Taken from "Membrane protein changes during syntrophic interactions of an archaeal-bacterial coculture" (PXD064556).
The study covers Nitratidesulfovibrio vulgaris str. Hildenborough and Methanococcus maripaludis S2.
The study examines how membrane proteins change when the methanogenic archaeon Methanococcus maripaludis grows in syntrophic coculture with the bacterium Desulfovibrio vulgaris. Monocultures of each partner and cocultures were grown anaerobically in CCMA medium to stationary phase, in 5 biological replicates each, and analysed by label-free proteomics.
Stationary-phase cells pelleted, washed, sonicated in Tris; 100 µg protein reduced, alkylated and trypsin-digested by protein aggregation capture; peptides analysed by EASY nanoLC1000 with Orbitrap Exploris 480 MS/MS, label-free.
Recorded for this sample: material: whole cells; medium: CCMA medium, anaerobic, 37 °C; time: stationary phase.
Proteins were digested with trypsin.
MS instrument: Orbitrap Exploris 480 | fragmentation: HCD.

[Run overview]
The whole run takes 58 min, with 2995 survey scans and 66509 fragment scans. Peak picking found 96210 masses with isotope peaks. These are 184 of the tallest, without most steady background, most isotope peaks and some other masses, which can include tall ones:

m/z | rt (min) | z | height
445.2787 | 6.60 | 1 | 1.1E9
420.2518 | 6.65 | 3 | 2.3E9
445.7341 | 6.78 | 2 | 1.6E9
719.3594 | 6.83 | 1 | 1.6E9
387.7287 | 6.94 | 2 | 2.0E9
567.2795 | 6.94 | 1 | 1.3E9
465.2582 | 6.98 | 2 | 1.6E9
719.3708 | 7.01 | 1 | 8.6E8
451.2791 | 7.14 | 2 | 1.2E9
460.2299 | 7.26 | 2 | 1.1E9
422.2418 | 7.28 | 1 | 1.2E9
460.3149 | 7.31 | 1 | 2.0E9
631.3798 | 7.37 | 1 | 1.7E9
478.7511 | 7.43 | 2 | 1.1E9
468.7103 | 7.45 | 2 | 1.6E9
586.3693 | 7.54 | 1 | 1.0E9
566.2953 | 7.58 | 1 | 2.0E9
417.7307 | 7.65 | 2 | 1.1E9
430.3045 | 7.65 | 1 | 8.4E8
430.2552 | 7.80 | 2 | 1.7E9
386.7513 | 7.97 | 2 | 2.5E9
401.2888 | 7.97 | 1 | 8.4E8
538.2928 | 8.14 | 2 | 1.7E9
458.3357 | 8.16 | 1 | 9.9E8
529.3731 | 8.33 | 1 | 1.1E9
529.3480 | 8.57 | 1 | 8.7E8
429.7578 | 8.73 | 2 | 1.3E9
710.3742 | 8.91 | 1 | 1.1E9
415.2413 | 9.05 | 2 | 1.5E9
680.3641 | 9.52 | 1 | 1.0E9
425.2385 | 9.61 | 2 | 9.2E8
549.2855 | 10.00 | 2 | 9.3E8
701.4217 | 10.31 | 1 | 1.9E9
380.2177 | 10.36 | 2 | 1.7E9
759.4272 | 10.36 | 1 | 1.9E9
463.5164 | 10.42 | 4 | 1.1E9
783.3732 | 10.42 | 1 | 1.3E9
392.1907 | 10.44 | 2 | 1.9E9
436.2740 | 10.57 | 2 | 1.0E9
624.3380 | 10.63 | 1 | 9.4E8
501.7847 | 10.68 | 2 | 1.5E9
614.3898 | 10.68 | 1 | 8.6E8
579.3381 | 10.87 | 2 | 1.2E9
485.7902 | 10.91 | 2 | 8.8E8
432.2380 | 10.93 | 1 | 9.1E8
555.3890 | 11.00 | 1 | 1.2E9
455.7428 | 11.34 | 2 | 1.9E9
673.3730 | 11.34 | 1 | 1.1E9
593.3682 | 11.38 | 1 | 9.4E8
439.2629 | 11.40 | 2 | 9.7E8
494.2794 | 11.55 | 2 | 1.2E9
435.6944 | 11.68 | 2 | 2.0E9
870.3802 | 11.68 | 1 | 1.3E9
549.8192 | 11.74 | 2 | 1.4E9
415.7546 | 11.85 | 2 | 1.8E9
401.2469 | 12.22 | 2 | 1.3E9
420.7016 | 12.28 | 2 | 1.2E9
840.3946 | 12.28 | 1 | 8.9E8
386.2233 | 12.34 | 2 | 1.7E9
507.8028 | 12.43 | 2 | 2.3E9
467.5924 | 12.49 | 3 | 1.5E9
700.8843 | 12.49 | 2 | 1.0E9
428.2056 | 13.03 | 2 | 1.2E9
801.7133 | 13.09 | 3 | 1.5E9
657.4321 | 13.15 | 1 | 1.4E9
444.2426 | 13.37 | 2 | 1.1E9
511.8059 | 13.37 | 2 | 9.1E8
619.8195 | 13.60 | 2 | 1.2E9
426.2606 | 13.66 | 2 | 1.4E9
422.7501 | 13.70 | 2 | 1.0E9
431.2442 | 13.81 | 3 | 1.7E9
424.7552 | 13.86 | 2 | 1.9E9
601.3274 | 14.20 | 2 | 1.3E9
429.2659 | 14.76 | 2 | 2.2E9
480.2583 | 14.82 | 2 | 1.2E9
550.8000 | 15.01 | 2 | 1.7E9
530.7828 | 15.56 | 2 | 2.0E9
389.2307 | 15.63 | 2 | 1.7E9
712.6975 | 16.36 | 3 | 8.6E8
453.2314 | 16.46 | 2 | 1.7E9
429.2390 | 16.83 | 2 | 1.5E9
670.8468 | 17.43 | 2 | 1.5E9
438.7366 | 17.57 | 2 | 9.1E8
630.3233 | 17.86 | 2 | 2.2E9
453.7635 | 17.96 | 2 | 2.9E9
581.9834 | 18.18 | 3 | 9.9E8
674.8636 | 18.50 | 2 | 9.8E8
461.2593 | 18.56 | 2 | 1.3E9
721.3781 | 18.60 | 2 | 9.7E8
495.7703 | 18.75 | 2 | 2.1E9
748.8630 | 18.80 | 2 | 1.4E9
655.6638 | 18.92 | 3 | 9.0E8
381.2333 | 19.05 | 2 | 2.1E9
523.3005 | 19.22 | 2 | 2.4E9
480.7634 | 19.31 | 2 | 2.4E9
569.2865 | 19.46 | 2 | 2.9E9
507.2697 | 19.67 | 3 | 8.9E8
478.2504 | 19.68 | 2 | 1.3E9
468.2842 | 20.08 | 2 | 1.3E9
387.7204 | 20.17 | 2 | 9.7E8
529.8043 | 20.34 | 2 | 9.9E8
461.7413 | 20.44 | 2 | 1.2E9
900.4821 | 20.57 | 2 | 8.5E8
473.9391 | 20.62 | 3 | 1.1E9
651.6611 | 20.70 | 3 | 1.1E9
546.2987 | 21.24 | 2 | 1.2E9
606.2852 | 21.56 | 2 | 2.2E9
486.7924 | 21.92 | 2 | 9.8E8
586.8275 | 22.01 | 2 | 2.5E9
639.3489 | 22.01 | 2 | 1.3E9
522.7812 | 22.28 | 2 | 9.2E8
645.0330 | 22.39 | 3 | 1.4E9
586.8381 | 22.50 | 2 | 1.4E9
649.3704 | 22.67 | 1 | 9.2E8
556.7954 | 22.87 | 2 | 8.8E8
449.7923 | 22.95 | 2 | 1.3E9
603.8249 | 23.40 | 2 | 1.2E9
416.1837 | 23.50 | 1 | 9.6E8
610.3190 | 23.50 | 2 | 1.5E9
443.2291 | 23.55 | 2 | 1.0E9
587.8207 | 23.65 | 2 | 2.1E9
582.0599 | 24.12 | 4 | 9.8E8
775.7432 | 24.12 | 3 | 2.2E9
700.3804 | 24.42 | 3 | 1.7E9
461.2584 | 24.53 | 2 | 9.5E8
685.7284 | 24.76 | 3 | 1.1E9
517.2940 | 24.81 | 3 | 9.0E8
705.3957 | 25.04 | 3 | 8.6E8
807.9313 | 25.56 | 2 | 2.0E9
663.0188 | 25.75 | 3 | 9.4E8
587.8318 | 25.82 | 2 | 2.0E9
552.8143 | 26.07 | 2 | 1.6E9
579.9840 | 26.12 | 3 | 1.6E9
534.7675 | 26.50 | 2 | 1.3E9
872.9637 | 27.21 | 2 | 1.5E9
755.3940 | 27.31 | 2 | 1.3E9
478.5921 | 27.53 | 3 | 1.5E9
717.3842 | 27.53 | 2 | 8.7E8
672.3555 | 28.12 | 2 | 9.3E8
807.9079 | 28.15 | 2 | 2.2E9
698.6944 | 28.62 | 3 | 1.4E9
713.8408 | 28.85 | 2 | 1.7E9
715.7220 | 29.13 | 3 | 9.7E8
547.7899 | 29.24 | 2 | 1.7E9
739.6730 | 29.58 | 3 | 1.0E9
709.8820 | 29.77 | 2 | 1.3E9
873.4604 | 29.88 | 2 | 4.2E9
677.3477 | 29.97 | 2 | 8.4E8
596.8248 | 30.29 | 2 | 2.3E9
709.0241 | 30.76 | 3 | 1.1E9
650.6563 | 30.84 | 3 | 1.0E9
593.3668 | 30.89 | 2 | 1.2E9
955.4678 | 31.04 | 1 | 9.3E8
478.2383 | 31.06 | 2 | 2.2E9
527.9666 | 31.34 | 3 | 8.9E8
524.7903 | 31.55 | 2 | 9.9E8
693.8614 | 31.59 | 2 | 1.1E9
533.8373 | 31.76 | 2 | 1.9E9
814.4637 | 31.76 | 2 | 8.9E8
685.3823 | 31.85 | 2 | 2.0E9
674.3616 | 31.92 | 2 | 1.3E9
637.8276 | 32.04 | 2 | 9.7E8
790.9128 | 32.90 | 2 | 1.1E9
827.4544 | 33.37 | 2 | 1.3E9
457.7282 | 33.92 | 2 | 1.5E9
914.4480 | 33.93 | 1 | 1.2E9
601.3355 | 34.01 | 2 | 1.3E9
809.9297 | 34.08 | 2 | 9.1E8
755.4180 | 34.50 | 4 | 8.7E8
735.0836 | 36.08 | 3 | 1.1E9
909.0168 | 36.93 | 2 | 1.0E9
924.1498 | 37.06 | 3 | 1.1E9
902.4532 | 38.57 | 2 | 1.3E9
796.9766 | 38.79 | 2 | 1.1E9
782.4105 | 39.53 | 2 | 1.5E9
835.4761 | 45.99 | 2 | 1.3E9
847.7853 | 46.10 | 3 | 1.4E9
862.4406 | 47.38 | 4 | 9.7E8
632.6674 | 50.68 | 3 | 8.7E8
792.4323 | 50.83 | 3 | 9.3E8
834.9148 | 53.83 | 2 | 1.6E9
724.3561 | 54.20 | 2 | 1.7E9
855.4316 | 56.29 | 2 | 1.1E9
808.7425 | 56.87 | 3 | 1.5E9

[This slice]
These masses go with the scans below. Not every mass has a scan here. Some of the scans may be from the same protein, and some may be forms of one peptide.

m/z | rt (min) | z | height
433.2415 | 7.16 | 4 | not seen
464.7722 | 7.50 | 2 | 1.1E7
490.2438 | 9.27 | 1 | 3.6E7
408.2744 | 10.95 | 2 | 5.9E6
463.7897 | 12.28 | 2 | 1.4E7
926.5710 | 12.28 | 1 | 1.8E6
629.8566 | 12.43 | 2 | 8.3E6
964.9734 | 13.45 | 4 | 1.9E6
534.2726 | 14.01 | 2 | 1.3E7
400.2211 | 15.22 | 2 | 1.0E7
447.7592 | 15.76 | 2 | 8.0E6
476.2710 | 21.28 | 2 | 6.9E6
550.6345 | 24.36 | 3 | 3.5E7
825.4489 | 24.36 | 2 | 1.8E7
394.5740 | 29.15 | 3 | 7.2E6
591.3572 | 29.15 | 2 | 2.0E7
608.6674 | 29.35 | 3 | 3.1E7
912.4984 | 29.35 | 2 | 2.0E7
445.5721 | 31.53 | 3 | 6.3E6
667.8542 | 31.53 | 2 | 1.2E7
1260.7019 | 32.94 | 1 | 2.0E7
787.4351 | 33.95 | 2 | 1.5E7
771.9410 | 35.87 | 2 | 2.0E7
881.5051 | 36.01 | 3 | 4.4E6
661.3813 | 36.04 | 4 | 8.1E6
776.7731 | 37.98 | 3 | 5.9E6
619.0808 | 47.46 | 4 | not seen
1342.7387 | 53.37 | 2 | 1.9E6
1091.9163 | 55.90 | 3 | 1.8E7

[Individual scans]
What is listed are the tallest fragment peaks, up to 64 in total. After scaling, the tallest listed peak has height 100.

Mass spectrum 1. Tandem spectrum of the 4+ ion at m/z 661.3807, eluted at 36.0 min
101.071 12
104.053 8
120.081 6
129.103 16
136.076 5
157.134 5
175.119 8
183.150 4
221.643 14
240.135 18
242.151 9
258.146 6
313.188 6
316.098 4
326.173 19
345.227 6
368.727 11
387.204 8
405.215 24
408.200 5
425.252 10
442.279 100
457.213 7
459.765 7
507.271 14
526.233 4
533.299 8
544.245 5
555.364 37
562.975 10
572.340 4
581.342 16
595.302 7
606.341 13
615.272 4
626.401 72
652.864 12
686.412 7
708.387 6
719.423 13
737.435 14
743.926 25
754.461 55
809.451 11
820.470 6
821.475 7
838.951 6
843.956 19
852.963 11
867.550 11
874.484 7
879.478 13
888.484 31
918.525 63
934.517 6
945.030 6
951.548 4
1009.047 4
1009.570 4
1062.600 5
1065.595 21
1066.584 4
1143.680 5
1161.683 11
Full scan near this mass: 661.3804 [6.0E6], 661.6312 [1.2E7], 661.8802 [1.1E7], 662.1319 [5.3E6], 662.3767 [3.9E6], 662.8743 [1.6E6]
Leading candidate: AAGAHVVLTNKVPLDMSALQALPGLR
Confidence in the match: high, 99%
Close rivals: none
Protein: D-isomer specific 2-hydroxyacid dehydrogenase family protein (DVU_1412, Q72C72, Nitratidesulfovibrio vulgaris)
Matched peaks: 442.279 y4 | 626.401 y6 | 754.461 y7 | 555.364 y5 | 888.484 b18^2+ | 743.926 b15^2+ | 843.956 b17-H2O^2+ | 326.173 int PLD | 581.342 b12^2+ | 221.643 y4^2+ | 737.435 y7-NH3 | 507.271 b6 | 879.478 b18-H2O^2+ | 719.423 b8 | 606.341 b7 | 101.071 imm(Q) | 809.451 b16^2+ | 867.550 y8 | 852.963 b17^2+ | 1161.683 b12 | 425.252 y4-NH3 | 242.151 int LQ | 104.053 imm(M) | 175.119 y1 | 686.412 b14^2+ | 457.213 int PLDM | 820.470 b9 | 945.030 b19^2+ | 934.517 b10 | 313.188 int ALQ | 345.227 y3 | 408.200 b5 | 1062.600 b11 | 544.245 int PLDMS | 1143.680 b12-H2O | 1009.047 b20^2+ | 572.340 b12-H2O^2+
Probable second peptide in the scan: EKFPLLYWAR, charge 2, m/z 661.87; its peaks: 258.146 b2 | 405.215 b3 | 595.302 y4 | 708.387 y5 | 821.475 y6 | 918.525 y7 | 1065.595 y8

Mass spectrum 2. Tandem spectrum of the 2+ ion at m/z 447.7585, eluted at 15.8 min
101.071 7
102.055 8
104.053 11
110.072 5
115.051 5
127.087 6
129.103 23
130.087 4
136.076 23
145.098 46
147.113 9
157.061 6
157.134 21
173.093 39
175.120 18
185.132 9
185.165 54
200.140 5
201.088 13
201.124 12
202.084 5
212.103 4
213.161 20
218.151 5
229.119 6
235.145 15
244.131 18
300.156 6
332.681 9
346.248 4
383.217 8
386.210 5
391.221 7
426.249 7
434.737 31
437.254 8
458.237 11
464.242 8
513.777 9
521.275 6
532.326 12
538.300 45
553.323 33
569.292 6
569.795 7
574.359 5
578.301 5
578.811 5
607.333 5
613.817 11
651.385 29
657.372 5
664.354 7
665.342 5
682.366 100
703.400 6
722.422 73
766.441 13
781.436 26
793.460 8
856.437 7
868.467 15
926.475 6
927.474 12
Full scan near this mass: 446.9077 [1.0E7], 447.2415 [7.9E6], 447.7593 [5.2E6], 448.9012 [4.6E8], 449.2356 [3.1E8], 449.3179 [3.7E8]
Leading candidate: TAAITYVR
Confidence in the match: high, 99%
Close rivals: none
Protein: Heterodisulfide reductase, transmembrane subunit, putative (DVU_0850, Q72DS9, Nitratidesulfovibrio vulgaris)
Matched peaks: 722.422 y6 | 145.098 a2 | 538.300 y4 | 173.093 b2 | 651.385 y5 | 136.076 imm(Y) | 244.131 b3 | 175.120 y1 | 437.254 y3 | 793.460 y7 | 521.275 y4-NH3

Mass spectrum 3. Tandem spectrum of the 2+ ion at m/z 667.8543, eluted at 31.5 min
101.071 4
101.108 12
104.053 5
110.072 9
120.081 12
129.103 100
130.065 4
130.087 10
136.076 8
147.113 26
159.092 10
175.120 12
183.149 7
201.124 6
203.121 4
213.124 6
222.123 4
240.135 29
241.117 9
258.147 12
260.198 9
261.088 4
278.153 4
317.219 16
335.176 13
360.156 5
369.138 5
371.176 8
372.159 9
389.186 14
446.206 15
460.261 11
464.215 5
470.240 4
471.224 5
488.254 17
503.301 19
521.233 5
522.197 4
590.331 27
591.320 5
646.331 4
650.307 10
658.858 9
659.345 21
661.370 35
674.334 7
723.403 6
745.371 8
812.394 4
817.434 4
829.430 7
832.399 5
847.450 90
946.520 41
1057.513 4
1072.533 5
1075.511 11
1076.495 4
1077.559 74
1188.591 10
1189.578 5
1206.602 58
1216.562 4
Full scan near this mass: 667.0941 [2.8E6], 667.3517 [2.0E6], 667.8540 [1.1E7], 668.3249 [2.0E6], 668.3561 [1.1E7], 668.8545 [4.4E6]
Leading candidate: KEMVWASWGLK
Confidence in the match: high, 99%
Close rivals: none
Protein: Heterodisulfide reductase, transmembrane subunit, putative (DVU_0850, Q72DS9, Nitratidesulfovibrio vulgaris)
Matched peaks: 129.103 y1-H2O | 847.450 y7 | 1077.559 y9 | 1206.602 y10 | 946.520 y8 | 661.370 y6 | 240.135 b2-H2O | 590.331 y5 | 147.113 y1 | 659.345 prec-NH3^2+ | 503.301 y4 | 488.254 b4 | 317.219 y3 | 389.186 b3 | 101.108 a1 | 258.147 b2 | 460.261 a4 | 1075.511 b9 | 130.087 y1-NH3 | 1188.591 b10 | 159.092 imm(W) | 260.198 y2 | 372.159 b3-NH3 | 241.117 b2-NH3 | 371.176 b3-H2O | 745.371 b6 | 674.334 b5 | 829.430 y7-H2O | 471.224 b4-NH3 | 1189.578 y10-NH3 | 104.053 imm(M) | 832.399 b7 | 470.240 b4-H2O

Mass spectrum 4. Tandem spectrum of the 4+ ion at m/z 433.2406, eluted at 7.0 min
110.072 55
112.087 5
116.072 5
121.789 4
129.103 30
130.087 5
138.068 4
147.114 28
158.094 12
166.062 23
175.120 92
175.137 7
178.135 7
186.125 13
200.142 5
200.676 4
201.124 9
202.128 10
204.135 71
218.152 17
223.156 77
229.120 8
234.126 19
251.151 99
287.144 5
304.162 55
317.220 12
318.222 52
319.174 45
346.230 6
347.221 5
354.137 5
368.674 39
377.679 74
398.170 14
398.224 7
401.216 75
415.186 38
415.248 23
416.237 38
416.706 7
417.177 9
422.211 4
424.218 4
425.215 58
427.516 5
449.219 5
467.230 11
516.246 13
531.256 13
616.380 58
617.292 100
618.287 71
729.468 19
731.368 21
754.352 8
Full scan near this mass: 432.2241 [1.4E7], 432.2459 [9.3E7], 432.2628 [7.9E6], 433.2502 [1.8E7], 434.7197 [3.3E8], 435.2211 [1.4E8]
Leading candidate: none found

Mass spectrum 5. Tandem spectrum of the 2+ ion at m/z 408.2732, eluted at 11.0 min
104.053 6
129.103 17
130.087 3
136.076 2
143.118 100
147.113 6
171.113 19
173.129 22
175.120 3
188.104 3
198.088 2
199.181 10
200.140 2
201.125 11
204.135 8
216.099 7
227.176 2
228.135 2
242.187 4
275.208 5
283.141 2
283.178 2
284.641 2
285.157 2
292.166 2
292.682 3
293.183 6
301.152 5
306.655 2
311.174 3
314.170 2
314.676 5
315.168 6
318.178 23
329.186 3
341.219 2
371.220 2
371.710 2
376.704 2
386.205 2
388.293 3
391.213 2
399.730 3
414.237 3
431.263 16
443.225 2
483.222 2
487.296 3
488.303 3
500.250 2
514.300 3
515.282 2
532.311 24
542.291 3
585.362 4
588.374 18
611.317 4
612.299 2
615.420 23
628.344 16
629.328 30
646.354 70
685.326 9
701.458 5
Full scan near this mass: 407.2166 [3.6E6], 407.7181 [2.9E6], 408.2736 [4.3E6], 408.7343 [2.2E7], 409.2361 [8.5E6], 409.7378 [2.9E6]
Leading candidate: SINLLKK
Confidence in the match: very low, 20%
Close rivals: TVNILKK, very low, 20%; TVNLLKK, very low, 20%; another sequence or form, low, 40%
Matched peaks (first sequence): 615.420 y5 | 173.129 a2 | 129.103 y1-H2O | 201.125 b2 | 147.113 y1 | 315.168 b3 | 275.208 y2 | 388.293 y3 | 130.087 y1-NH3

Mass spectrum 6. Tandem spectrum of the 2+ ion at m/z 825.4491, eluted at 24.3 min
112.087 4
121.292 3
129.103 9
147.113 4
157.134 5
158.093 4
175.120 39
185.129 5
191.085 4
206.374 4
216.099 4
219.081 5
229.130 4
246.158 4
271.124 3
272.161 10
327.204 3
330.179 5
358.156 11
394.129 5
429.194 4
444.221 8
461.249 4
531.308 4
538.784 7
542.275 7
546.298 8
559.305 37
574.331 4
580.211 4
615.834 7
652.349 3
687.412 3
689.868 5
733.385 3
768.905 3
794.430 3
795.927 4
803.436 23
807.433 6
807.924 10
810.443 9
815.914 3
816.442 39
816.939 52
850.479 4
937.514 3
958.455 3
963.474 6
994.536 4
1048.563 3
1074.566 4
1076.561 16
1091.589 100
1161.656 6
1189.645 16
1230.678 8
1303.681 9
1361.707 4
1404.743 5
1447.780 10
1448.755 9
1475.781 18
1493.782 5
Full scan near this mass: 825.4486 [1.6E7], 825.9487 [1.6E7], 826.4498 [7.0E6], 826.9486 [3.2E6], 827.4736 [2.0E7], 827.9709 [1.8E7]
Leading candidate: LASMRPGSYLINTAR
Confidence in the match: high, 99%
Close rivals: none
Protein: D-isomer specific 2-hydroxyacid dehydrogenase family protein (DVU_1412, Q72C72, Nitratidesulfovibrio vulgaris)
Matched peaks: 1091.589 y10 | 816.939 prec-NH3^2+ | 175.120 y1 | 816.442 prec-H2O^2+ | 559.305 b5 | 1475.781 b14 | 1076.561 b10 | 1189.645 b11 | 272.161 b3 | 1447.780 a14 | 1303.681 b12 | 546.298 y10^2+ | 444.221 y4-NH3 | 542.275 b5-NH3 | 615.834 y11-NH3^2+ | 538.784 b10^2+ | 1161.656 a11 | 963.474 b9 | 157.134 a2 | 185.129 b2 | 1404.743 b13 | 219.081 int SM | 689.868 y12^2+ | 330.179 y3-NH3 | 229.130 y2-NH3 | 461.249 y4 | 1074.566 y10-NH3 | 574.331 y5 | 112.087 imm(R-NH3) | 531.308 a5 | 994.536 y9 | 216.099 int NT | 158.093 y1-NH3 | 850.479 y7 | 246.158 y2 | 1361.707 y12-NH3 | 191.085 int SM-CO | 687.412 y6 | 652.349 b12^2+ | 733.385 y13^2+ | 768.905 y14^2+ | 937.514 y8 | 1048.563 a10

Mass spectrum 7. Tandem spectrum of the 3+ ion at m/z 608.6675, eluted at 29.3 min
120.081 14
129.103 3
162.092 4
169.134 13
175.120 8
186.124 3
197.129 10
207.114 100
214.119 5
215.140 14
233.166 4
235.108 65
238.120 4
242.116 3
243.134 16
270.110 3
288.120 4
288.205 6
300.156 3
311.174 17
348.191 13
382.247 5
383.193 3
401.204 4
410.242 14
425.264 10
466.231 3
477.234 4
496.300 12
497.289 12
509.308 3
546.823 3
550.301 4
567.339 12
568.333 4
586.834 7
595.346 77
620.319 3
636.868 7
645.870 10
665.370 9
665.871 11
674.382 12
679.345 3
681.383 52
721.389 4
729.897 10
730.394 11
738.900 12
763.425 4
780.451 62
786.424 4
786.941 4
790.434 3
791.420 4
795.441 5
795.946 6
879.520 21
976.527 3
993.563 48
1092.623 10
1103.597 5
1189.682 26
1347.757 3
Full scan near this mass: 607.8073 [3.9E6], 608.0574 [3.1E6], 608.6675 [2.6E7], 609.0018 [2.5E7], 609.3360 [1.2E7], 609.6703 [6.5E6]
Leading candidate: SFIEGTPVNVVNAAHLR
Confidence in the match: high, 99%
Close rivals: none
Protein: D-isomer specific 2-hydroxyacid dehydrogenase family protein (DVU_1412, Q72C72, Nitratidesulfovibrio vulgaris)
Matched peaks: 207.114 a2 | 595.346 y11^2+ | 235.108 b2 | 780.451 y7 | 681.383 y6 | 993.563 y9 | 1189.682 y11 | 879.520 y8 | 311.174 int PVN | 243.134 int IE | 410.242 int PVNV | 120.081 imm(F) | 215.140 int IE-CO | 169.134 int PV-CO | 348.191 b3 | 674.382 y13^2+ | 497.289 y9^2+ | 496.300 y4 | 567.339 y5 | 738.900 y14^2+ | 665.871 y13-NH3^2+ | 730.394 y14-NH3^2+ | 729.897 y14-H2O^2+ | 425.264 y3 | 645.870 y12^2+ | 197.129 int PV | 1092.623 y10 | 665.370 y13-H2O^2+ | 175.120 y1 | 586.834 y11-NH3^2+ | 636.868 y12-H2O^2+ | 795.946 y15^2+ isotope | 288.205 y2 | 795.441 y15^2+ | 214.119 int VN | 401.204 int IEGT | 477.234 b4 | 763.425 y7-NH3 | 288.120 int EGT | 186.124 int VN-CO | 509.308 int PVNVV | 546.823 y10^2+ | 300.156 int IEG | 270.110 int EGT-H2O | 976.527 y9-NH3 | 1347.757 y13

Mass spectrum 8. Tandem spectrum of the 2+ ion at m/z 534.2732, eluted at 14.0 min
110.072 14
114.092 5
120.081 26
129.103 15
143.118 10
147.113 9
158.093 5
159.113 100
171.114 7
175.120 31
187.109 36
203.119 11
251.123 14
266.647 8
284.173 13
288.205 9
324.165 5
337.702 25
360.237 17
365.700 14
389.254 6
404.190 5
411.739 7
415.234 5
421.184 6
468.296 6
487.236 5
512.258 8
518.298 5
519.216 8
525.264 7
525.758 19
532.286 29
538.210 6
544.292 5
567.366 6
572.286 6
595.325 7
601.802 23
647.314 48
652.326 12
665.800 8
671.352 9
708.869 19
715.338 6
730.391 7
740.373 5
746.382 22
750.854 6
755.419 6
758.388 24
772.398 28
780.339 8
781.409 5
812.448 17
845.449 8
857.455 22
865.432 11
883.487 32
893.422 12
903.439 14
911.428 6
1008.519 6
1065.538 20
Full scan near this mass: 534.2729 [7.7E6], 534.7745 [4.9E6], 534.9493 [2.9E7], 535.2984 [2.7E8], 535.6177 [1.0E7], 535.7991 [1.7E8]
Leading candidate: FMDRETLR
Confidence in the match: high, 99%
Close rivals: none
Protein: Recombination protein RecR (recR, Q725L3, Nitratidesulfovibrio vulgaris)
Matched peaks: 175.120 y1 | 772.398 y6-NH3 | 120.081 imm(F) | 337.702 y5^2+ | 525.758 prec-NH3^2+ | 251.123 a2 | 903.439 y7-NH3 | 893.422 b7 | 865.432 a7 | 288.205 y2 | 780.339 b6 | 525.264 prec-H2O^2+ | 389.254 y3 | 518.298 y4 | 158.093 y1-NH3
Probable second peptide in the scan: SVLTHGYVVDGDGRK, charge 3, m/z 534.95; its peaks: 147.113 y1 | 187.109 b2 | 360.237 y3 | 532.286 y5 | 595.325 b6 | 647.314 y6 | 746.382 y7 | 758.388 b7 | 845.449 y8 | 857.455 b8 | 1008.519 y9 | 1065.538 y10

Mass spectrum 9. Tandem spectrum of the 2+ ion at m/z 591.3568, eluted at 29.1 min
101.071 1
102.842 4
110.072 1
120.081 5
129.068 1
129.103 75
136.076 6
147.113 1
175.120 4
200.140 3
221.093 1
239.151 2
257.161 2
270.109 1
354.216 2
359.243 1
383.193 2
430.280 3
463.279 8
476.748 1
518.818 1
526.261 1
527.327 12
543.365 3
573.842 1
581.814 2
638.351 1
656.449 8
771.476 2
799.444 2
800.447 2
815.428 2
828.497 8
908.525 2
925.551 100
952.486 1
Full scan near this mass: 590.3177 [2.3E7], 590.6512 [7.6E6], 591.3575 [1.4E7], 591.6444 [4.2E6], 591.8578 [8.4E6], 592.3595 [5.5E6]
Leading candidate: GAKPGDLLAALR
Confidence in the match: high, 99%
Close rivals: none
Protein: Heterodisulfide reductase, transmembrane subunit, putative (DVU_0850, Q72DS9, Nitratidesulfovibrio vulgaris)
Matched peaks: 925.551 y9 | 527.327 y10^2+ | 828.497 y8 | 656.449 y6 | 463.279 y9^2+ | 175.120 y1 | 543.365 y5 | 200.140 int AK | 430.280 y4 | 771.476 y7 | 239.151 b3-H2O | 908.525 y9-NH3 | 257.161 b3 | 354.216 b4 | 383.193 int PGDL | 518.818 y10-NH3^2+ | 270.109 int PGD | 101.071 a2 | 129.068 b2 | 359.243 y3 | 526.261 b6

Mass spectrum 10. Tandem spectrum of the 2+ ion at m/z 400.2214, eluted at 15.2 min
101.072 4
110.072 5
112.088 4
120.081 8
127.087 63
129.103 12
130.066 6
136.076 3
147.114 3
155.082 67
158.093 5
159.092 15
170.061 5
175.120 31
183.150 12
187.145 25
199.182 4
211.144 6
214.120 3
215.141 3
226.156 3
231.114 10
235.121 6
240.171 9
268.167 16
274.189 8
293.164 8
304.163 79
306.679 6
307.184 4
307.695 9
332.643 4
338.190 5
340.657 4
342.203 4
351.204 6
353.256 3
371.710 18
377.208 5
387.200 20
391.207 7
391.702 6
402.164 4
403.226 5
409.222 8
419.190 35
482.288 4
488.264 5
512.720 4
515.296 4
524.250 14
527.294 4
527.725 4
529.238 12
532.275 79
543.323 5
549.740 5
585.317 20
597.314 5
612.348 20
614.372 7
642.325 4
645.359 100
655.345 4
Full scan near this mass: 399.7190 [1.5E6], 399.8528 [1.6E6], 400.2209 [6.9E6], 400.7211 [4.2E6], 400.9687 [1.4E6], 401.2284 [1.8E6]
Leading candidate: GPLLDER
Confidence in the match: high, 99%
Close rivals: none
Protein: D-isomer specific 2-hydroxyacid dehydrogenase family protein (DVU_1412, Q72C72, Nitratidesulfovibrio vulgaris)
Matched peaks: 645.359 y5 | 304.163 y2 | 532.275 y4 | 155.082 b2 | 127.087 a2 | 419.190 y3 | 175.120 y1 | 371.710 y6^2+ | 268.167 b3 | 183.150 int PL-CO | 240.171 a3 | 211.144 int PL | 158.093 y1-NH3 | 342.203 int LLD | 112.088 imm(R-NH3) | 402.164 y3-NH3

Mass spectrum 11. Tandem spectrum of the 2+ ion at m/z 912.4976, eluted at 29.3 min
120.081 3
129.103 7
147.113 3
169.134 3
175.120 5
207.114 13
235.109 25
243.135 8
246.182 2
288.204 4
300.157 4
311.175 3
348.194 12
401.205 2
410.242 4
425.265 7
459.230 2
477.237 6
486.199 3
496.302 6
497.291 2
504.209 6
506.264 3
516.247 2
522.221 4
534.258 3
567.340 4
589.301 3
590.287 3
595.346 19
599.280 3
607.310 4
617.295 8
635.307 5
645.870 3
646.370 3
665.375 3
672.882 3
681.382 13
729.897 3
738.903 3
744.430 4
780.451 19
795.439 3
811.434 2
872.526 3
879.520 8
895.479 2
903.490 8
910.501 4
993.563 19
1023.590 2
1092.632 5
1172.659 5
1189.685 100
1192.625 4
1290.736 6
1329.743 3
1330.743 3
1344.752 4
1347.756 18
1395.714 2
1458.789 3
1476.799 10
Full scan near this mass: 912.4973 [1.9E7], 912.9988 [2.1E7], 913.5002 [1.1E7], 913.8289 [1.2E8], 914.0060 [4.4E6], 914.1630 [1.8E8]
Same neutral mass as scan 7, in a different charge state and at about the same time. Recurring here: that scan's y9, y10, y11, y11^2+, y12^2+, y13, y14^2+ and y15^2+.
Leading candidate: SFIEGTPVNVVNAAHLR
Confidence in the match: high, 99%
Close rivals: none
Protein: D-isomer specific 2-hydroxyacid dehydrogenase family protein (DVU_1412, Q72C72, Nitratidesulfovibrio vulgaris)
Matched peaks: 1189.685 y11 | 235.109 b2 | 595.346 y11^2+ | 780.451 y7 | 993.563 y9 | 1347.756 y13 | 207.114 a2 | 681.382 y6 | 348.194 b3 | 1476.799 y14 | 903.490 prec-H2O^2+ | 879.520 y8 | 617.295 b6-H2O | 243.135 int IE | 425.265 y3 | 1290.736 y12 | 496.302 y4 | 477.237 b4 | 1172.659 y11-NH3 | 175.120 y1 | 635.307 b6 | 1092.632 y10 | 567.340 y5 | 288.204 y2 | 607.310 a6 | 300.157 int IEG | 410.242 int PVNV | 646.370 y12^2+ isotope | 665.375 y13-H2O^2+ | 311.175 int PVN | 645.870 y12^2+ | 729.897 y14-H2O^2+ | 1458.789 y14-H2O | 795.439 y15^2+ | 534.258 b5 | 1330.743 y13-H2O isotope | 120.081 imm(F) | 1329.743 y13-H2O | 738.903 y14^2+ | 506.264 a5 | 401.205 int IEGT | 516.247 b5-H2O | 459.230 b4-H2O

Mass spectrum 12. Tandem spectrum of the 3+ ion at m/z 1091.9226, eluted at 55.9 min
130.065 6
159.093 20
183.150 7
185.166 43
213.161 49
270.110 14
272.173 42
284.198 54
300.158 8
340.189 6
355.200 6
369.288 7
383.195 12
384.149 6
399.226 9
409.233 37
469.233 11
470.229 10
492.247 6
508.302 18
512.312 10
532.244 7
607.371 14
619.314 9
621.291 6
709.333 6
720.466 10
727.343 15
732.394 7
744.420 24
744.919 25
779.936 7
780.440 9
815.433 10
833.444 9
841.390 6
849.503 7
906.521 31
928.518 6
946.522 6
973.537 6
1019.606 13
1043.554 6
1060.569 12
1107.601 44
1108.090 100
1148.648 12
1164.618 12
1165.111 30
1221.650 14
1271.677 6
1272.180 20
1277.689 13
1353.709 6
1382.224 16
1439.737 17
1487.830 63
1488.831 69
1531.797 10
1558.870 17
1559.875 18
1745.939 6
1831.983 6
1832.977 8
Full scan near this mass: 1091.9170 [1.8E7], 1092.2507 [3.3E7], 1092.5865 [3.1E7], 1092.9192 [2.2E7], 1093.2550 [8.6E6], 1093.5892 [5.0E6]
Leading candidate: IVALDGYTLNPGDISWAPIEELGELVVHPR
Confidence in the match: high, 99%
Close rivals: none
Protein: D-isomer specific 2-hydroxyacid dehydrogenase family protein (DVU_1412, Q72C72, Nitratidesulfovibrio vulgaris)
Matched peaks: 1488.831 y13 isotope | 1487.830 y13 | 284.198 b3 | 213.161 b2 | 185.166 a2 | 272.173 y2 | 409.233 y3 | 906.521 y8 | 1165.111 y21^2+ isotope | 744.919 y13^2+ isotope | 744.420 y13^2+ | 159.093 imm(W) | 1559.875 y14 isotope | 508.302 y4 | 1558.870 y14 | 270.110 int PGD | 607.371 y5 | 1277.689 y11 | 1019.606 y9 | 1060.569 b10 | 1164.618 y21^2+ | 383.195 int PGDI | 1148.648 y10 | 469.233 int PIEE | 815.433 b8-H2O | 512.312 b5 | 470.229 int PGDIS | 833.444 b8 | 780.440 y14^2+ isotope | 399.226 int VALD | 300.158 int ALD | 1832.977 y16 isotope | 732.394 b7 | 779.936 y14^2+ | 849.503 y7 | 340.189 int PIE | 492.247 int YTLN | 1043.554 b10-NH3 | 946.522 b9 | 1271.677 y23^2+ | 928.518 b9-H2O | 1831.983 y16

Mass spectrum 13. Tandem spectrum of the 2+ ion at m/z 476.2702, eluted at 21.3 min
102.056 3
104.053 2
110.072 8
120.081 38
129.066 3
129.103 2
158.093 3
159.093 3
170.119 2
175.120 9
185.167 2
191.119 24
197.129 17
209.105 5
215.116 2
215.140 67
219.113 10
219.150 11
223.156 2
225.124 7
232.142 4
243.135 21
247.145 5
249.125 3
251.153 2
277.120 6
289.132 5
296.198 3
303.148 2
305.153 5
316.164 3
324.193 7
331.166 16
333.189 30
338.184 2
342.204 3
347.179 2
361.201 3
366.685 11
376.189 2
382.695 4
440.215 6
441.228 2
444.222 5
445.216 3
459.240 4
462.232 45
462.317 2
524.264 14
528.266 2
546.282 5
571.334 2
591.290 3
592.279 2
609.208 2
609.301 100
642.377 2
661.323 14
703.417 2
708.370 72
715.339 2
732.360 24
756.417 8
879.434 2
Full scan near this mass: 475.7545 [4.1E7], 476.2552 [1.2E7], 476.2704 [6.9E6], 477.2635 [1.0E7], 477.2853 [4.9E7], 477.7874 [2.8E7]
Leading candidate: unassigned
Part of the spectrum fits: EIVFETGR, charge 2, m/z 475.75; its peaks: 175.120 y1 | 232.142 y2 | 243.135 b2 | 333.189 y3 | 342.204 b3 | 462.232 y4 | 609.301 y5 | 708.370 y6

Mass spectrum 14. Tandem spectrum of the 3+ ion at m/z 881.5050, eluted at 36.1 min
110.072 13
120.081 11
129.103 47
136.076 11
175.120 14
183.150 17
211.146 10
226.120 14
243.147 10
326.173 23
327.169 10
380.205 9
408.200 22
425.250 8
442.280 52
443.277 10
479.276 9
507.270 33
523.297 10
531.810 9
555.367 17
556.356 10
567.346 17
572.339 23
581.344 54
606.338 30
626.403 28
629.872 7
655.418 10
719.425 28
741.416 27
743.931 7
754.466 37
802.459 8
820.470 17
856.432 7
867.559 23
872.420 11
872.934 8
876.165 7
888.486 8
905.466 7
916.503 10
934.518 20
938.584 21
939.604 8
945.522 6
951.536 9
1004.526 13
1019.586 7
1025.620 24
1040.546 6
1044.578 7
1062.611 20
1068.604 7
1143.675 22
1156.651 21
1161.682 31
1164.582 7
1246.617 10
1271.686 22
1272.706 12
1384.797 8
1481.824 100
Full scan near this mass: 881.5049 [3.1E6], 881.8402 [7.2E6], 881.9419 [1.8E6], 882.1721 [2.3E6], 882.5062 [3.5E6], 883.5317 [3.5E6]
The same neutral mass as scan 1, at another charge and at about the same time. Recurring here: scan 1's b12^2+, b15^2+, b18^2+, y1, y4, y5, y6 and y7.
Leading candidate: AAGAHVVLTNKVPLDMSALQALPGLR
Confidence in the match: high, 99%
Close rivals: none
Protein: D-isomer specific 2-hydroxyacid dehydrogenase family protein (DVU_1412, Q72C72, Nitratidesulfovibrio vulgaris)
Matched peaks: 1481.824 y14 | 581.344 b12^2+ | 442.280 y4 | 754.466 y7 | 507.270 b6 | 1161.682 b12 | 606.338 b7 | 626.403 y6 | 719.425 b8 | 741.416 y14^2+ | 1025.620 y10 | 572.339 b12-H2O^2+ | 326.173 int PLD | 408.200 b5 | 1271.686 y12 | 1143.675 b12-H2O | 938.584 y9 | 1156.651 y11 | 934.518 b10 | 1062.611 b11 | 183.150 int PL-CO | 820.470 b9 | 555.367 y5 | 175.120 y1 | 110.072 imm(H) | 243.147 int NK | 523.297 b11-NH3^2+ | 916.503 b10-H2O | 211.146 int PL | 531.810 b11^2+ | 380.205 a5 | 479.276 a6 | 802.459 b9-H2O | 888.486 b18^2+ | 425.250 y4-NH3 | 1044.578 b21^2+ | 743.931 b15^2+ | 629.872 b13^2+

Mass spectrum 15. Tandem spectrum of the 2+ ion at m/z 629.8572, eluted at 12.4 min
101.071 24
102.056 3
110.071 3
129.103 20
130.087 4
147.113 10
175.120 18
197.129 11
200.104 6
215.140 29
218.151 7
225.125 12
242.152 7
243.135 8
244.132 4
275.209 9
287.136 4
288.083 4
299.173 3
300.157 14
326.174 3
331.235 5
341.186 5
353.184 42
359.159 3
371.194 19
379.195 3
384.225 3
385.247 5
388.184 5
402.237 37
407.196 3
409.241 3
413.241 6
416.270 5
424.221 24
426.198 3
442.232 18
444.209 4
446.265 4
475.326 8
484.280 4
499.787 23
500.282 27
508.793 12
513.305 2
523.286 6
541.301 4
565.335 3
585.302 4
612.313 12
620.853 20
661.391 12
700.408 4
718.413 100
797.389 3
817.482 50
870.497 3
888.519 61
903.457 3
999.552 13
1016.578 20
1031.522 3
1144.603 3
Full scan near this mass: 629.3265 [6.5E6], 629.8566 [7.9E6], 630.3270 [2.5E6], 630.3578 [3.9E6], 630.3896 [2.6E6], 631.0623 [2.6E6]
Leading candidate: ELQAVGGESLKK
Confidence in the match: high, 99%
Close rivals: none
Protein: Heterodisulfide reductase, transmembrane subunit, putative (DVU_0850, Q72DS9, Nitratidesulfovibrio vulgaris)
Matched peaks: 718.413 y7 | 888.519 y9 | 817.482 y8 | 353.184 b3-H2O | 215.140 a2 | 500.282 y10-NH3^2+ | 424.221 b4-H2O | 101.071 imm(Q) | 499.787 y10-H2O^2+ | 129.103 y1-H2O | 1016.578 y10 | 620.853 prec-H2O^2+ | 371.194 b3 | 442.232 b4 | 999.552 y10-NH3 | 661.391 y6 | 225.125 b2-H2O | 508.793 y10^2+ | 147.113 y1 | 275.209 y2 | 475.326 y4 | 243.135 b2 | 242.152 int LQ | 523.286 b5-H2O | 200.104 int QA | 130.087 y1-NH3 | 700.408 y7-H2O | 541.301 b5 | 409.241 y8^2+ | 565.335 y11^2+ | 299.173 int QAV | 102.056 a1 | 513.305 a5

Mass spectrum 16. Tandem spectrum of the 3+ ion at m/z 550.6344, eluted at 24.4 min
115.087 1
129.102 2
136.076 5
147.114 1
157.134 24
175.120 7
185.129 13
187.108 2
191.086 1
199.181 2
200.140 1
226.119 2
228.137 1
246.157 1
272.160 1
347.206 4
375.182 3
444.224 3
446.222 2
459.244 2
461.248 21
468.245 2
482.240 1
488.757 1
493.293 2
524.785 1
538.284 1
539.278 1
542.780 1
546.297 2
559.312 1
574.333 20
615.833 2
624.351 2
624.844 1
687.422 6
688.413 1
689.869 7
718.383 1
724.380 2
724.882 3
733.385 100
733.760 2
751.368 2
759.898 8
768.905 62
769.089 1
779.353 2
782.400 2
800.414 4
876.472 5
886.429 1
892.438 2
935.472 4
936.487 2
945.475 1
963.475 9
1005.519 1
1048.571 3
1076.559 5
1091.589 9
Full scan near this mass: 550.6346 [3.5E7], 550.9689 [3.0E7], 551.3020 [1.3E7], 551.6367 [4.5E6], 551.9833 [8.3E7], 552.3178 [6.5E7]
Same neutral mass as scan 6, at another charge and at about the same time. Shared peaks include that scan's y4, y5, y6, y10, y10^2+, y12^2+, y13^2+ and y14^2+.
Leading candidate: LASMRPGSYLINTAR
Confidence in the match: high, 99%
Close rivals: none
Protein: D-isomer specific 2-hydroxyacid dehydrogenase family protein (DVU_1412, Q72C72, Nitratidesulfovibrio vulgaris)
Matched peaks: 733.385 y13^2+ | 768.905 y14^2+ | 157.134 a2 | 461.248 y4 | 574.333 y5 | 185.129 b2 | 963.475 b9 | 1091.589 y10 | 759.898 y14-H2O^2+ | 689.869 y12^2+ | 175.120 y1 | 687.422 y6 | 1076.559 b10 | 136.076 imm(Y) | 800.414 b8 | 347.206 y3 | 375.182 int SMR | 444.224 y4-NH3 | 1048.571 a10 | 724.882 y13-H2O^2+ isotope | 724.380 y13-H2O^2+ | 446.222 int ASMR | 546.297 y10^2+ | 624.351 y11^2+ | 615.833 y11-NH3^2+ | 782.400 b8-H2O | 945.475 b9-H2O | 482.240 b9^2+ | 246.157 y2 | 228.137 int IN | 272.160 b3 | 200.140 int IN-CO

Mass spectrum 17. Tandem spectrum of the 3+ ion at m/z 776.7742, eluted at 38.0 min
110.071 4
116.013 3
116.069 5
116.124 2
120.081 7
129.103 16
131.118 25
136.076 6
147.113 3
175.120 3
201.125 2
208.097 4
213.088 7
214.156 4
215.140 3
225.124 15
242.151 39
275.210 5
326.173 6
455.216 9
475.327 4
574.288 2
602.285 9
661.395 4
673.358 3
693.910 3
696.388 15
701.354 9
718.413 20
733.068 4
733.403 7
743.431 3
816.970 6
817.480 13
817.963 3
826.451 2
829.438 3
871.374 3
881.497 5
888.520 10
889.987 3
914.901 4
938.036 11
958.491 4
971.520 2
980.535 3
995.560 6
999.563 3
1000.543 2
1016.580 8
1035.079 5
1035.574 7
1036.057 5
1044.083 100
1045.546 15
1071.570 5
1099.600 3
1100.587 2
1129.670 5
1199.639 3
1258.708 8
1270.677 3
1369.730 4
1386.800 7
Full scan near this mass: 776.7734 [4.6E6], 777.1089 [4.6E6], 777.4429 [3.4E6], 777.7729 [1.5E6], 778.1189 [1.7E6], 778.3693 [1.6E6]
Against scan 15, the neutral mass is about 1069.60 Da heavier. Shared peaks include that scan's y1, y2, y4, y6, y7, y8, y9 and y10.
Leading candidate: IQPDLEFVKELQAVGGESLKK
Confidence in the match: high, 99%
Close rivals: none
Protein: Heterodisulfide reductase, transmembrane subunit, putative (DVU_0850, Q72DS9, Nitratidesulfovibrio vulgaris)
Matched peaks: 1044.083 y19^2+ | 242.151 b2 | 718.413 y7 | 129.103 y1-H2O | 696.388 y19^3+ | 225.124 b2-NH3 | 817.480 y8 | 938.036 y17^2+ | 888.520 y9 | 455.216 int PDLE | 701.354 int PDLEFV | 602.285 int PDLEF | 1016.580 y10 | 1258.708 y12 | 1386.800 y13 | 213.088 int PD | 120.081 imm(F) | 1035.574 y19-NH3^2+ | 816.970 y15^2+ | 326.173 int PDL | 995.560 y18^2+ | 881.497 y16^2+ | 1035.079 y19-H2O^2+ | 1129.670 y11 | 275.210 y2 | 475.327 y4 | 214.156 a2 | 661.395 y6 | 147.113 y1 | 1199.639 b10 | 743.431 y14^2+ | 1099.600 y20-NH3^2+ | 999.563 y10-NH3 | 693.910 y13^2+ | 201.125 int SL

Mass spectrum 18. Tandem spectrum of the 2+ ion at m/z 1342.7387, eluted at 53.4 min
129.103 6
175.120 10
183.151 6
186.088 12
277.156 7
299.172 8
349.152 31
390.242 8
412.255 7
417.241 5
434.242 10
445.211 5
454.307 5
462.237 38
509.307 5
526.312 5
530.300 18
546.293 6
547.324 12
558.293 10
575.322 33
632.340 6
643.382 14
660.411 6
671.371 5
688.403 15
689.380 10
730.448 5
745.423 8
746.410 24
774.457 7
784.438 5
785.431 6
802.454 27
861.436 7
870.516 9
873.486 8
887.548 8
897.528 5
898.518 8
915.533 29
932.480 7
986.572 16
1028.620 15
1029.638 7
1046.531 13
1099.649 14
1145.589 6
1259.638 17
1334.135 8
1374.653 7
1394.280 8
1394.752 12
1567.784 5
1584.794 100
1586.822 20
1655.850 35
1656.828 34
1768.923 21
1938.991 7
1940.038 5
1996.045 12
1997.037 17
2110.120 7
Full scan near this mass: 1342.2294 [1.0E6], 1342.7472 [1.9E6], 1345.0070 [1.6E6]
Leading candidate: GQYLILGGLLAPLDNVNADSLELER with an M+1 precursor
Confidence in the match: high, 99%
Close rivals: none
Protein: Recombination protein RecR (recR, Q725L3, Nitratidesulfovibrio vulgaris)
Matched peaks: 1584.794 y14 | 462.237 b4 | 1655.850 y15 | 575.322 b5 | 349.152 b3 | 915.533 b9 | 802.454 b8 | 746.410 y6 | 1768.923 y16 | 1259.638 y11 | 1997.037 y19 isotope | 688.403 b6 | 1028.620 b10 | 1099.649 b11 | 1046.531 y9 | 1996.045 y19 | 547.324 a5 | 186.088 b2 | 434.242 a4 | 558.293 b5-NH3 | 175.120 y1 | 390.242 int YLI | 745.423 b7 | 898.518 b9-NH3 | 277.156 int YL | 774.457 a8 | 1374.653 y12 | 1938.991 y18 | 861.436 y7 | 932.480 y8 | 1145.589 y10 | 660.411 a6 | 785.431 b8-NH3 | 546.293 y4 | 671.371 b6-NH3 | 1567.784 y14-NH3 | 445.211 b4-NH3 | 897.528 b9-H2O | 784.438 b8-H2O | 417.241 y3

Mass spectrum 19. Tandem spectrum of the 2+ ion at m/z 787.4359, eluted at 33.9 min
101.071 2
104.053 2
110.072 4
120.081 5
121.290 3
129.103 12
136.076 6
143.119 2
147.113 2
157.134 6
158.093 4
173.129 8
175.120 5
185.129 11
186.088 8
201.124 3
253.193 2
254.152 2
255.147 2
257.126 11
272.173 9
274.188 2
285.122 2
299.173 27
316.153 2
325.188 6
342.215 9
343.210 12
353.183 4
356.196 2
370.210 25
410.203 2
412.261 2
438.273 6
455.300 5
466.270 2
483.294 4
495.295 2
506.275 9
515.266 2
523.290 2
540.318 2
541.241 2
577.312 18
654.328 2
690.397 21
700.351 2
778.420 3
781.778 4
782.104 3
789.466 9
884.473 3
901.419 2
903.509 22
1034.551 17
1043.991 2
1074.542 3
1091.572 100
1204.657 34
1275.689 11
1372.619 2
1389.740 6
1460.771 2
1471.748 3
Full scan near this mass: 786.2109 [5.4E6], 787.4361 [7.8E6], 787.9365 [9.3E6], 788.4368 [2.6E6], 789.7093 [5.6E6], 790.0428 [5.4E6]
Leading candidate: IANALGMNVIAYAPR
Confidence in the match: high, 99%
Close rivals: none
Protein: D-isomer specific 2-hydroxyacid dehydrogenase family protein (DVU_1412, Q72C72, Nitratidesulfovibrio vulgaris)
Matched peaks: 1091.572 y10 | 1204.657 y11 | 299.173 b3 | 370.210 b4 | 903.509 y8 | 690.397 y6 | 577.312 y5 | 1034.551 y9 | 343.210 y3 | 257.126 int ANA | 1275.689 y12 | 185.129 b2 | 342.215 a4 | 272.173 y2 | 789.466 y7 | 506.275 y4 | 186.088 int AN | 157.134 a2 | 136.076 imm(Y) | 1389.740 y13 | 175.120 y1 | 455.300 a5 | 353.183 b4-NH3 | 483.294 b5 | 158.093 y1-NH3 | 884.473 b9 | 1074.542 y10-NH3 | 255.147 y2-NH3 | 523.290 b6-NH3 | 540.318 b6 | 654.328 b7-NH3 | 104.053 imm(M) | 466.270 b5-NH3 | 1460.771 y14 | 356.196 int NALG

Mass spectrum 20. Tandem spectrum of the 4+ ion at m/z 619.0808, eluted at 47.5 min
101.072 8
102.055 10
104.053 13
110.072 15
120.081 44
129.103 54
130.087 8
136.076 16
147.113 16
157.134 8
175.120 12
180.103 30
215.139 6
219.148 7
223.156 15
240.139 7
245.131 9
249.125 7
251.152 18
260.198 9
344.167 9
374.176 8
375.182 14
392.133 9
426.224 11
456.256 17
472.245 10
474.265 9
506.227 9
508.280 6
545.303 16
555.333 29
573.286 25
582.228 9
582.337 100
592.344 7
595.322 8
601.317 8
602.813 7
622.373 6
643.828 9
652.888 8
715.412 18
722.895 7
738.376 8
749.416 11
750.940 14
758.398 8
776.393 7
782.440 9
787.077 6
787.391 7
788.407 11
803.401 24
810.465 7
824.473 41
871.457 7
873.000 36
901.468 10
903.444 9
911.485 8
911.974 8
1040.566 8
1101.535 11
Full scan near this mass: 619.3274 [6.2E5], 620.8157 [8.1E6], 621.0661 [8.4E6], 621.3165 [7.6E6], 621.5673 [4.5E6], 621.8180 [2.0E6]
Leading candidate: RGELVLNEYLKEIEDVFNHR
Confidence in the match: high, 99%
Close rivals: none
Protein: O-phosphoseryl-tRNA(Sec) selenium transferase (spcS, Q6LZM9, Methanococcus maripaludis)
Matched peaks: 120.081 imm(F) | 555.333 b5 | 573.286 y4 | 456.256 b4 | 136.076 imm(Y) | 110.072 imm(H) | 175.120 y1 | 426.224 y3 | 102.055 imm(E) | 901.468 b15^2+ | 643.828 y10^2+ | 782.440 b7 | 903.444 y14^2+ | 601.317 b15^3+ | 911.485 b8 | 722.895 b12^2+ | 787.391 y6

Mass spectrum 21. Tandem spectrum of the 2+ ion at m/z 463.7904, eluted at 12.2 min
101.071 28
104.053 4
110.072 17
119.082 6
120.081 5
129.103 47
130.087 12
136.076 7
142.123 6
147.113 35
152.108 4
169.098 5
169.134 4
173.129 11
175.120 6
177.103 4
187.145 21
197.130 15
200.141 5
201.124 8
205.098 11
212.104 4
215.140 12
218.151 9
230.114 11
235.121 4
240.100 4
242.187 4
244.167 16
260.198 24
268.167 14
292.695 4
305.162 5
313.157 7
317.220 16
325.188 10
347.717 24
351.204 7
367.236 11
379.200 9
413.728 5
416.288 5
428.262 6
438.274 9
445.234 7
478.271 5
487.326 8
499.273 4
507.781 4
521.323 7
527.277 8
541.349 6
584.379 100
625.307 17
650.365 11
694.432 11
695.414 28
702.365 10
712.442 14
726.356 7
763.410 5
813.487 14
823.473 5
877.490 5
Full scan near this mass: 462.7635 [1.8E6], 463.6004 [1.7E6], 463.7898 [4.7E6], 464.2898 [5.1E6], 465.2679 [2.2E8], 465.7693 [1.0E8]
Leading candidate: LTQPAVVAK
Confidence in the match: high, 99%
Close rivals: none
Protein: Heterodisulfide reductase, transmembrane subunit, putative (DVU_0850, Q72DS9, Nitratidesulfovibrio vulgaris)
Matched peaks: 584.379 y6 | 129.103 y1-H2O | 147.113 y1 | 695.414 y7-NH3 | 101.071 imm(Q) | 187.145 a2 | 317.220 y3 | 244.167 y5^2+ | 197.130 b2-H2O | 268.167 int PAV | 712.442 y7 | 813.487 y8 | 130.087 y1-NH3 | 215.140 b2 | 367.236 int PAVV | 230.114 int TQ | 325.188 b3-H2O | 218.151 y2 | 438.274 int PAVVA | 201.124 y2-NH3 | 487.326 y5 | 416.288 y4 | 169.098 int PA | 200.141 y2-H2O | 212.104 int TQ-H2O | 292.695 y6^2+

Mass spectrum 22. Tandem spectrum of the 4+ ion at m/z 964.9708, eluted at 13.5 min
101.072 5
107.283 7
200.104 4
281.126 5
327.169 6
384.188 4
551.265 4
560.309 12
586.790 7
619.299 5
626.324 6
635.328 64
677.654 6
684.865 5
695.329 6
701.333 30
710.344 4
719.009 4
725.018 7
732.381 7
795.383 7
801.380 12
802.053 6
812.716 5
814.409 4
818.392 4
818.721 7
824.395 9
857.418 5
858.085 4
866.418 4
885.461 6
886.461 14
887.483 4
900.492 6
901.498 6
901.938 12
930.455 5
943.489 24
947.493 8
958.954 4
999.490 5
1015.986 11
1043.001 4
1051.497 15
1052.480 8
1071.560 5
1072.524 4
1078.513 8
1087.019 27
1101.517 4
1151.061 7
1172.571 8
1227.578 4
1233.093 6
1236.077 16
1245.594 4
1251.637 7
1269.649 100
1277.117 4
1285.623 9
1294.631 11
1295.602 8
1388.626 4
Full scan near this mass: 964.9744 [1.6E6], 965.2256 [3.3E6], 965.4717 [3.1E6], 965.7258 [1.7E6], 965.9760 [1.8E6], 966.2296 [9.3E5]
Leading candidate: unassigned

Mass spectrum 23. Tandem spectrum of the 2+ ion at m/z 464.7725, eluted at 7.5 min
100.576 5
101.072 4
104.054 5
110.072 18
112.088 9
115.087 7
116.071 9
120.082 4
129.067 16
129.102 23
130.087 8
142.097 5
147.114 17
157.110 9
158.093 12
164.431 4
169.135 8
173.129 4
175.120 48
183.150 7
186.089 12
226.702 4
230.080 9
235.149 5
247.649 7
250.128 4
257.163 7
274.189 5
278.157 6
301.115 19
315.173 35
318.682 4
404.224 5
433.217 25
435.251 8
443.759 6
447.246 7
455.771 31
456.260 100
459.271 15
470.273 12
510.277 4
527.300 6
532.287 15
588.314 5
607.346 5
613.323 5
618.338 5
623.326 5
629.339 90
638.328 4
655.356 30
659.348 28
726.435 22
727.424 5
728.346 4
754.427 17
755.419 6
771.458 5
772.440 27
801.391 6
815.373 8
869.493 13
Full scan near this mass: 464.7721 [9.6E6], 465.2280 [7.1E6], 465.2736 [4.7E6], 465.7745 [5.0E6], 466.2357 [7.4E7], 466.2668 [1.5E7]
Leading candidate: RLAEGQVR
Confidence in the match: high, 99%
Close rivals: none
Protein: Recombination protein RecR (recR, Q725L3, Nitratidesulfovibrio vulgaris)
Matched peaks: 456.260 prec-NH3^2+ | 175.120 y1 | 455.771 prec-H2O^2+ | 655.356 b6 | 659.348 y6 | 772.440 y7 | 726.435 a7 | 754.427 b7 | 459.271 y4 | 158.093 y1-NH3 | 470.273 b4 | 112.088 imm(R-NH3) | 157.110 y1-H2O | 257.163 y2-NH3 | 527.300 b5 | 274.189 y2 | 588.314 y5 | 101.072 imm(Q) | 638.328 b6-NH3
Probable second peptide in the scan: AGGDPVGNSR, charge 2, m/z 465.23; its peaks: 129.067 b2 | 186.089 b3 | 301.115 b4 | 433.217 y4 | 532.287 y5 | 629.339 y6 | 801.391 y8

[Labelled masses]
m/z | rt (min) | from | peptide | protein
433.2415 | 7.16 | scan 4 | unknown | -
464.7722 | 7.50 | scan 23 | RLAEGQVR | recR
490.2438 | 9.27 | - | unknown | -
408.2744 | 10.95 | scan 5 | SINLLKK (only a guess) | -
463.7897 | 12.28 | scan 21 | LTQPAVVAK | Heterodisulfide reductase, transmembrane subunit, putative (Q72DS9)
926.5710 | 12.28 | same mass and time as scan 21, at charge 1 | LTQPAVVAK | Heterodisulfide reductase, transmembrane subunit, putative (Q72DS9)
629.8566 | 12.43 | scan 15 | ELQAVGGESLKK | Heterodisulfide reductase, transmembrane subunit, putative (Q72DS9)
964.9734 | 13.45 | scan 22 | unknown | -
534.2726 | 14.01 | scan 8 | FMDRETLR | recR
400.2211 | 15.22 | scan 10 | GPLLDER | D-isomer specific 2-hydroxyacid dehydrogenase family protein (Q72C72)
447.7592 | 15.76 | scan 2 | TAAITYVR | Heterodisulfide reductase, transmembrane subunit, putative (Q72DS9)
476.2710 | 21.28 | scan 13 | unknown | -
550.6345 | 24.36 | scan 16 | LASMRPGSYLINTAR | D-isomer specific 2-hydroxyacid dehydrogenase family protein (Q72C72)
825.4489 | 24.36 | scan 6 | LASMRPGSYLINTAR | D-isomer specific 2-hydroxyacid dehydrogenase family protein (Q72C72)
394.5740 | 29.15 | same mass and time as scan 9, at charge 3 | GAKPGDLLAALR | Heterodisulfide reductase, transmembrane subunit, putative (Q72DS9)
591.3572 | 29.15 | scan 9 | GAKPGDLLAALR | Heterodisulfide reductase, transmembrane subunit, putative (Q72DS9)
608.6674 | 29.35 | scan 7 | SFIEGTPVNVVNAAHLR | D-isomer specific 2-hydroxyacid dehydrogenase family protein (Q72C72)
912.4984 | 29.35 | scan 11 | SFIEGTPVNVVNAAHLR | D-isomer specific 2-hydroxyacid dehydrogenase family protein (Q72C72)
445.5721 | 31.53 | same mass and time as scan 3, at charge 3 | KEMVWASWGLK | Heterodisulfide reductase, transmembrane subunit, putative (Q72DS9)
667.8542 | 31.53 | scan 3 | KEMVWASWGLK | Heterodisulfide reductase, transmembrane subunit, putative (Q72DS9)
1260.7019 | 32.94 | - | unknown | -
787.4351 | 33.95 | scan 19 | IANALGMNVIAYAPR | D-isomer specific 2-hydroxyacid dehydrogenase family protein (Q72C72)
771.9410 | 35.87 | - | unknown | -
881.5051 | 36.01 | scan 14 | AAGAHVVLTNKVPLDMSALQALPGLR | D-isomer specific 2-hydroxyacid dehydrogenase family protein (Q72C72)
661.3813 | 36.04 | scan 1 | AAGAHVVLTNKVPLDMSALQALPGLR | D-isomer specific 2-hydroxyacid dehydrogenase family protein (Q72C72)
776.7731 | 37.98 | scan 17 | IQPDLEFVKELQAVGGESLKK | Heterodisulfide reductase, transmembrane subunit, putative (Q72DS9)
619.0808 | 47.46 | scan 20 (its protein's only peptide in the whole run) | RGELVLNEYLKEIEDVFNHR | spcS (rests on one peptide)
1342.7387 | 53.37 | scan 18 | GQYLILGGLLAPLDNVNADSLELER with an M+1 precursor | recR
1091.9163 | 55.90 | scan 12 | IVALDGYTLNPGDISWAPIEELGELVVHPR | D-isomer specific 2-hydroxyacid dehydrogenase family protein (Q72C72)

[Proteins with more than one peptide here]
- Scans 1, 6, 7, 10, 11, 12, 14, 16 and 19: 6 peptides of D-isomer specific 2-hydroxyacid dehydrogenase family protein (DVU_1412, Q72C72, Nitratidesulfovibrio vulgaris). These scans cover residues 3-32, 42-67, 165-179, 223-244 and 307-323 of its 326 residues.
- Scans 2, 3, 9, 15, 17 and 21: 6 peptides of Heterodisulfide reductase, transmembrane subunit, putative (DVU_0850, Q72DS9, Nitratidesulfovibrio vulgaris). These scans cover residues 7-27, 50-60, 85-96, 103-111 and 372-379 of its 384 residues.
- Scans 8, 18 and 23: 3 peptides of Recombination protein RecR (recR, Q725L3, Nitratidesulfovibrio vulgaris). These scans cover residues 103-127, 131-138 and 185-192 of its 201 residues.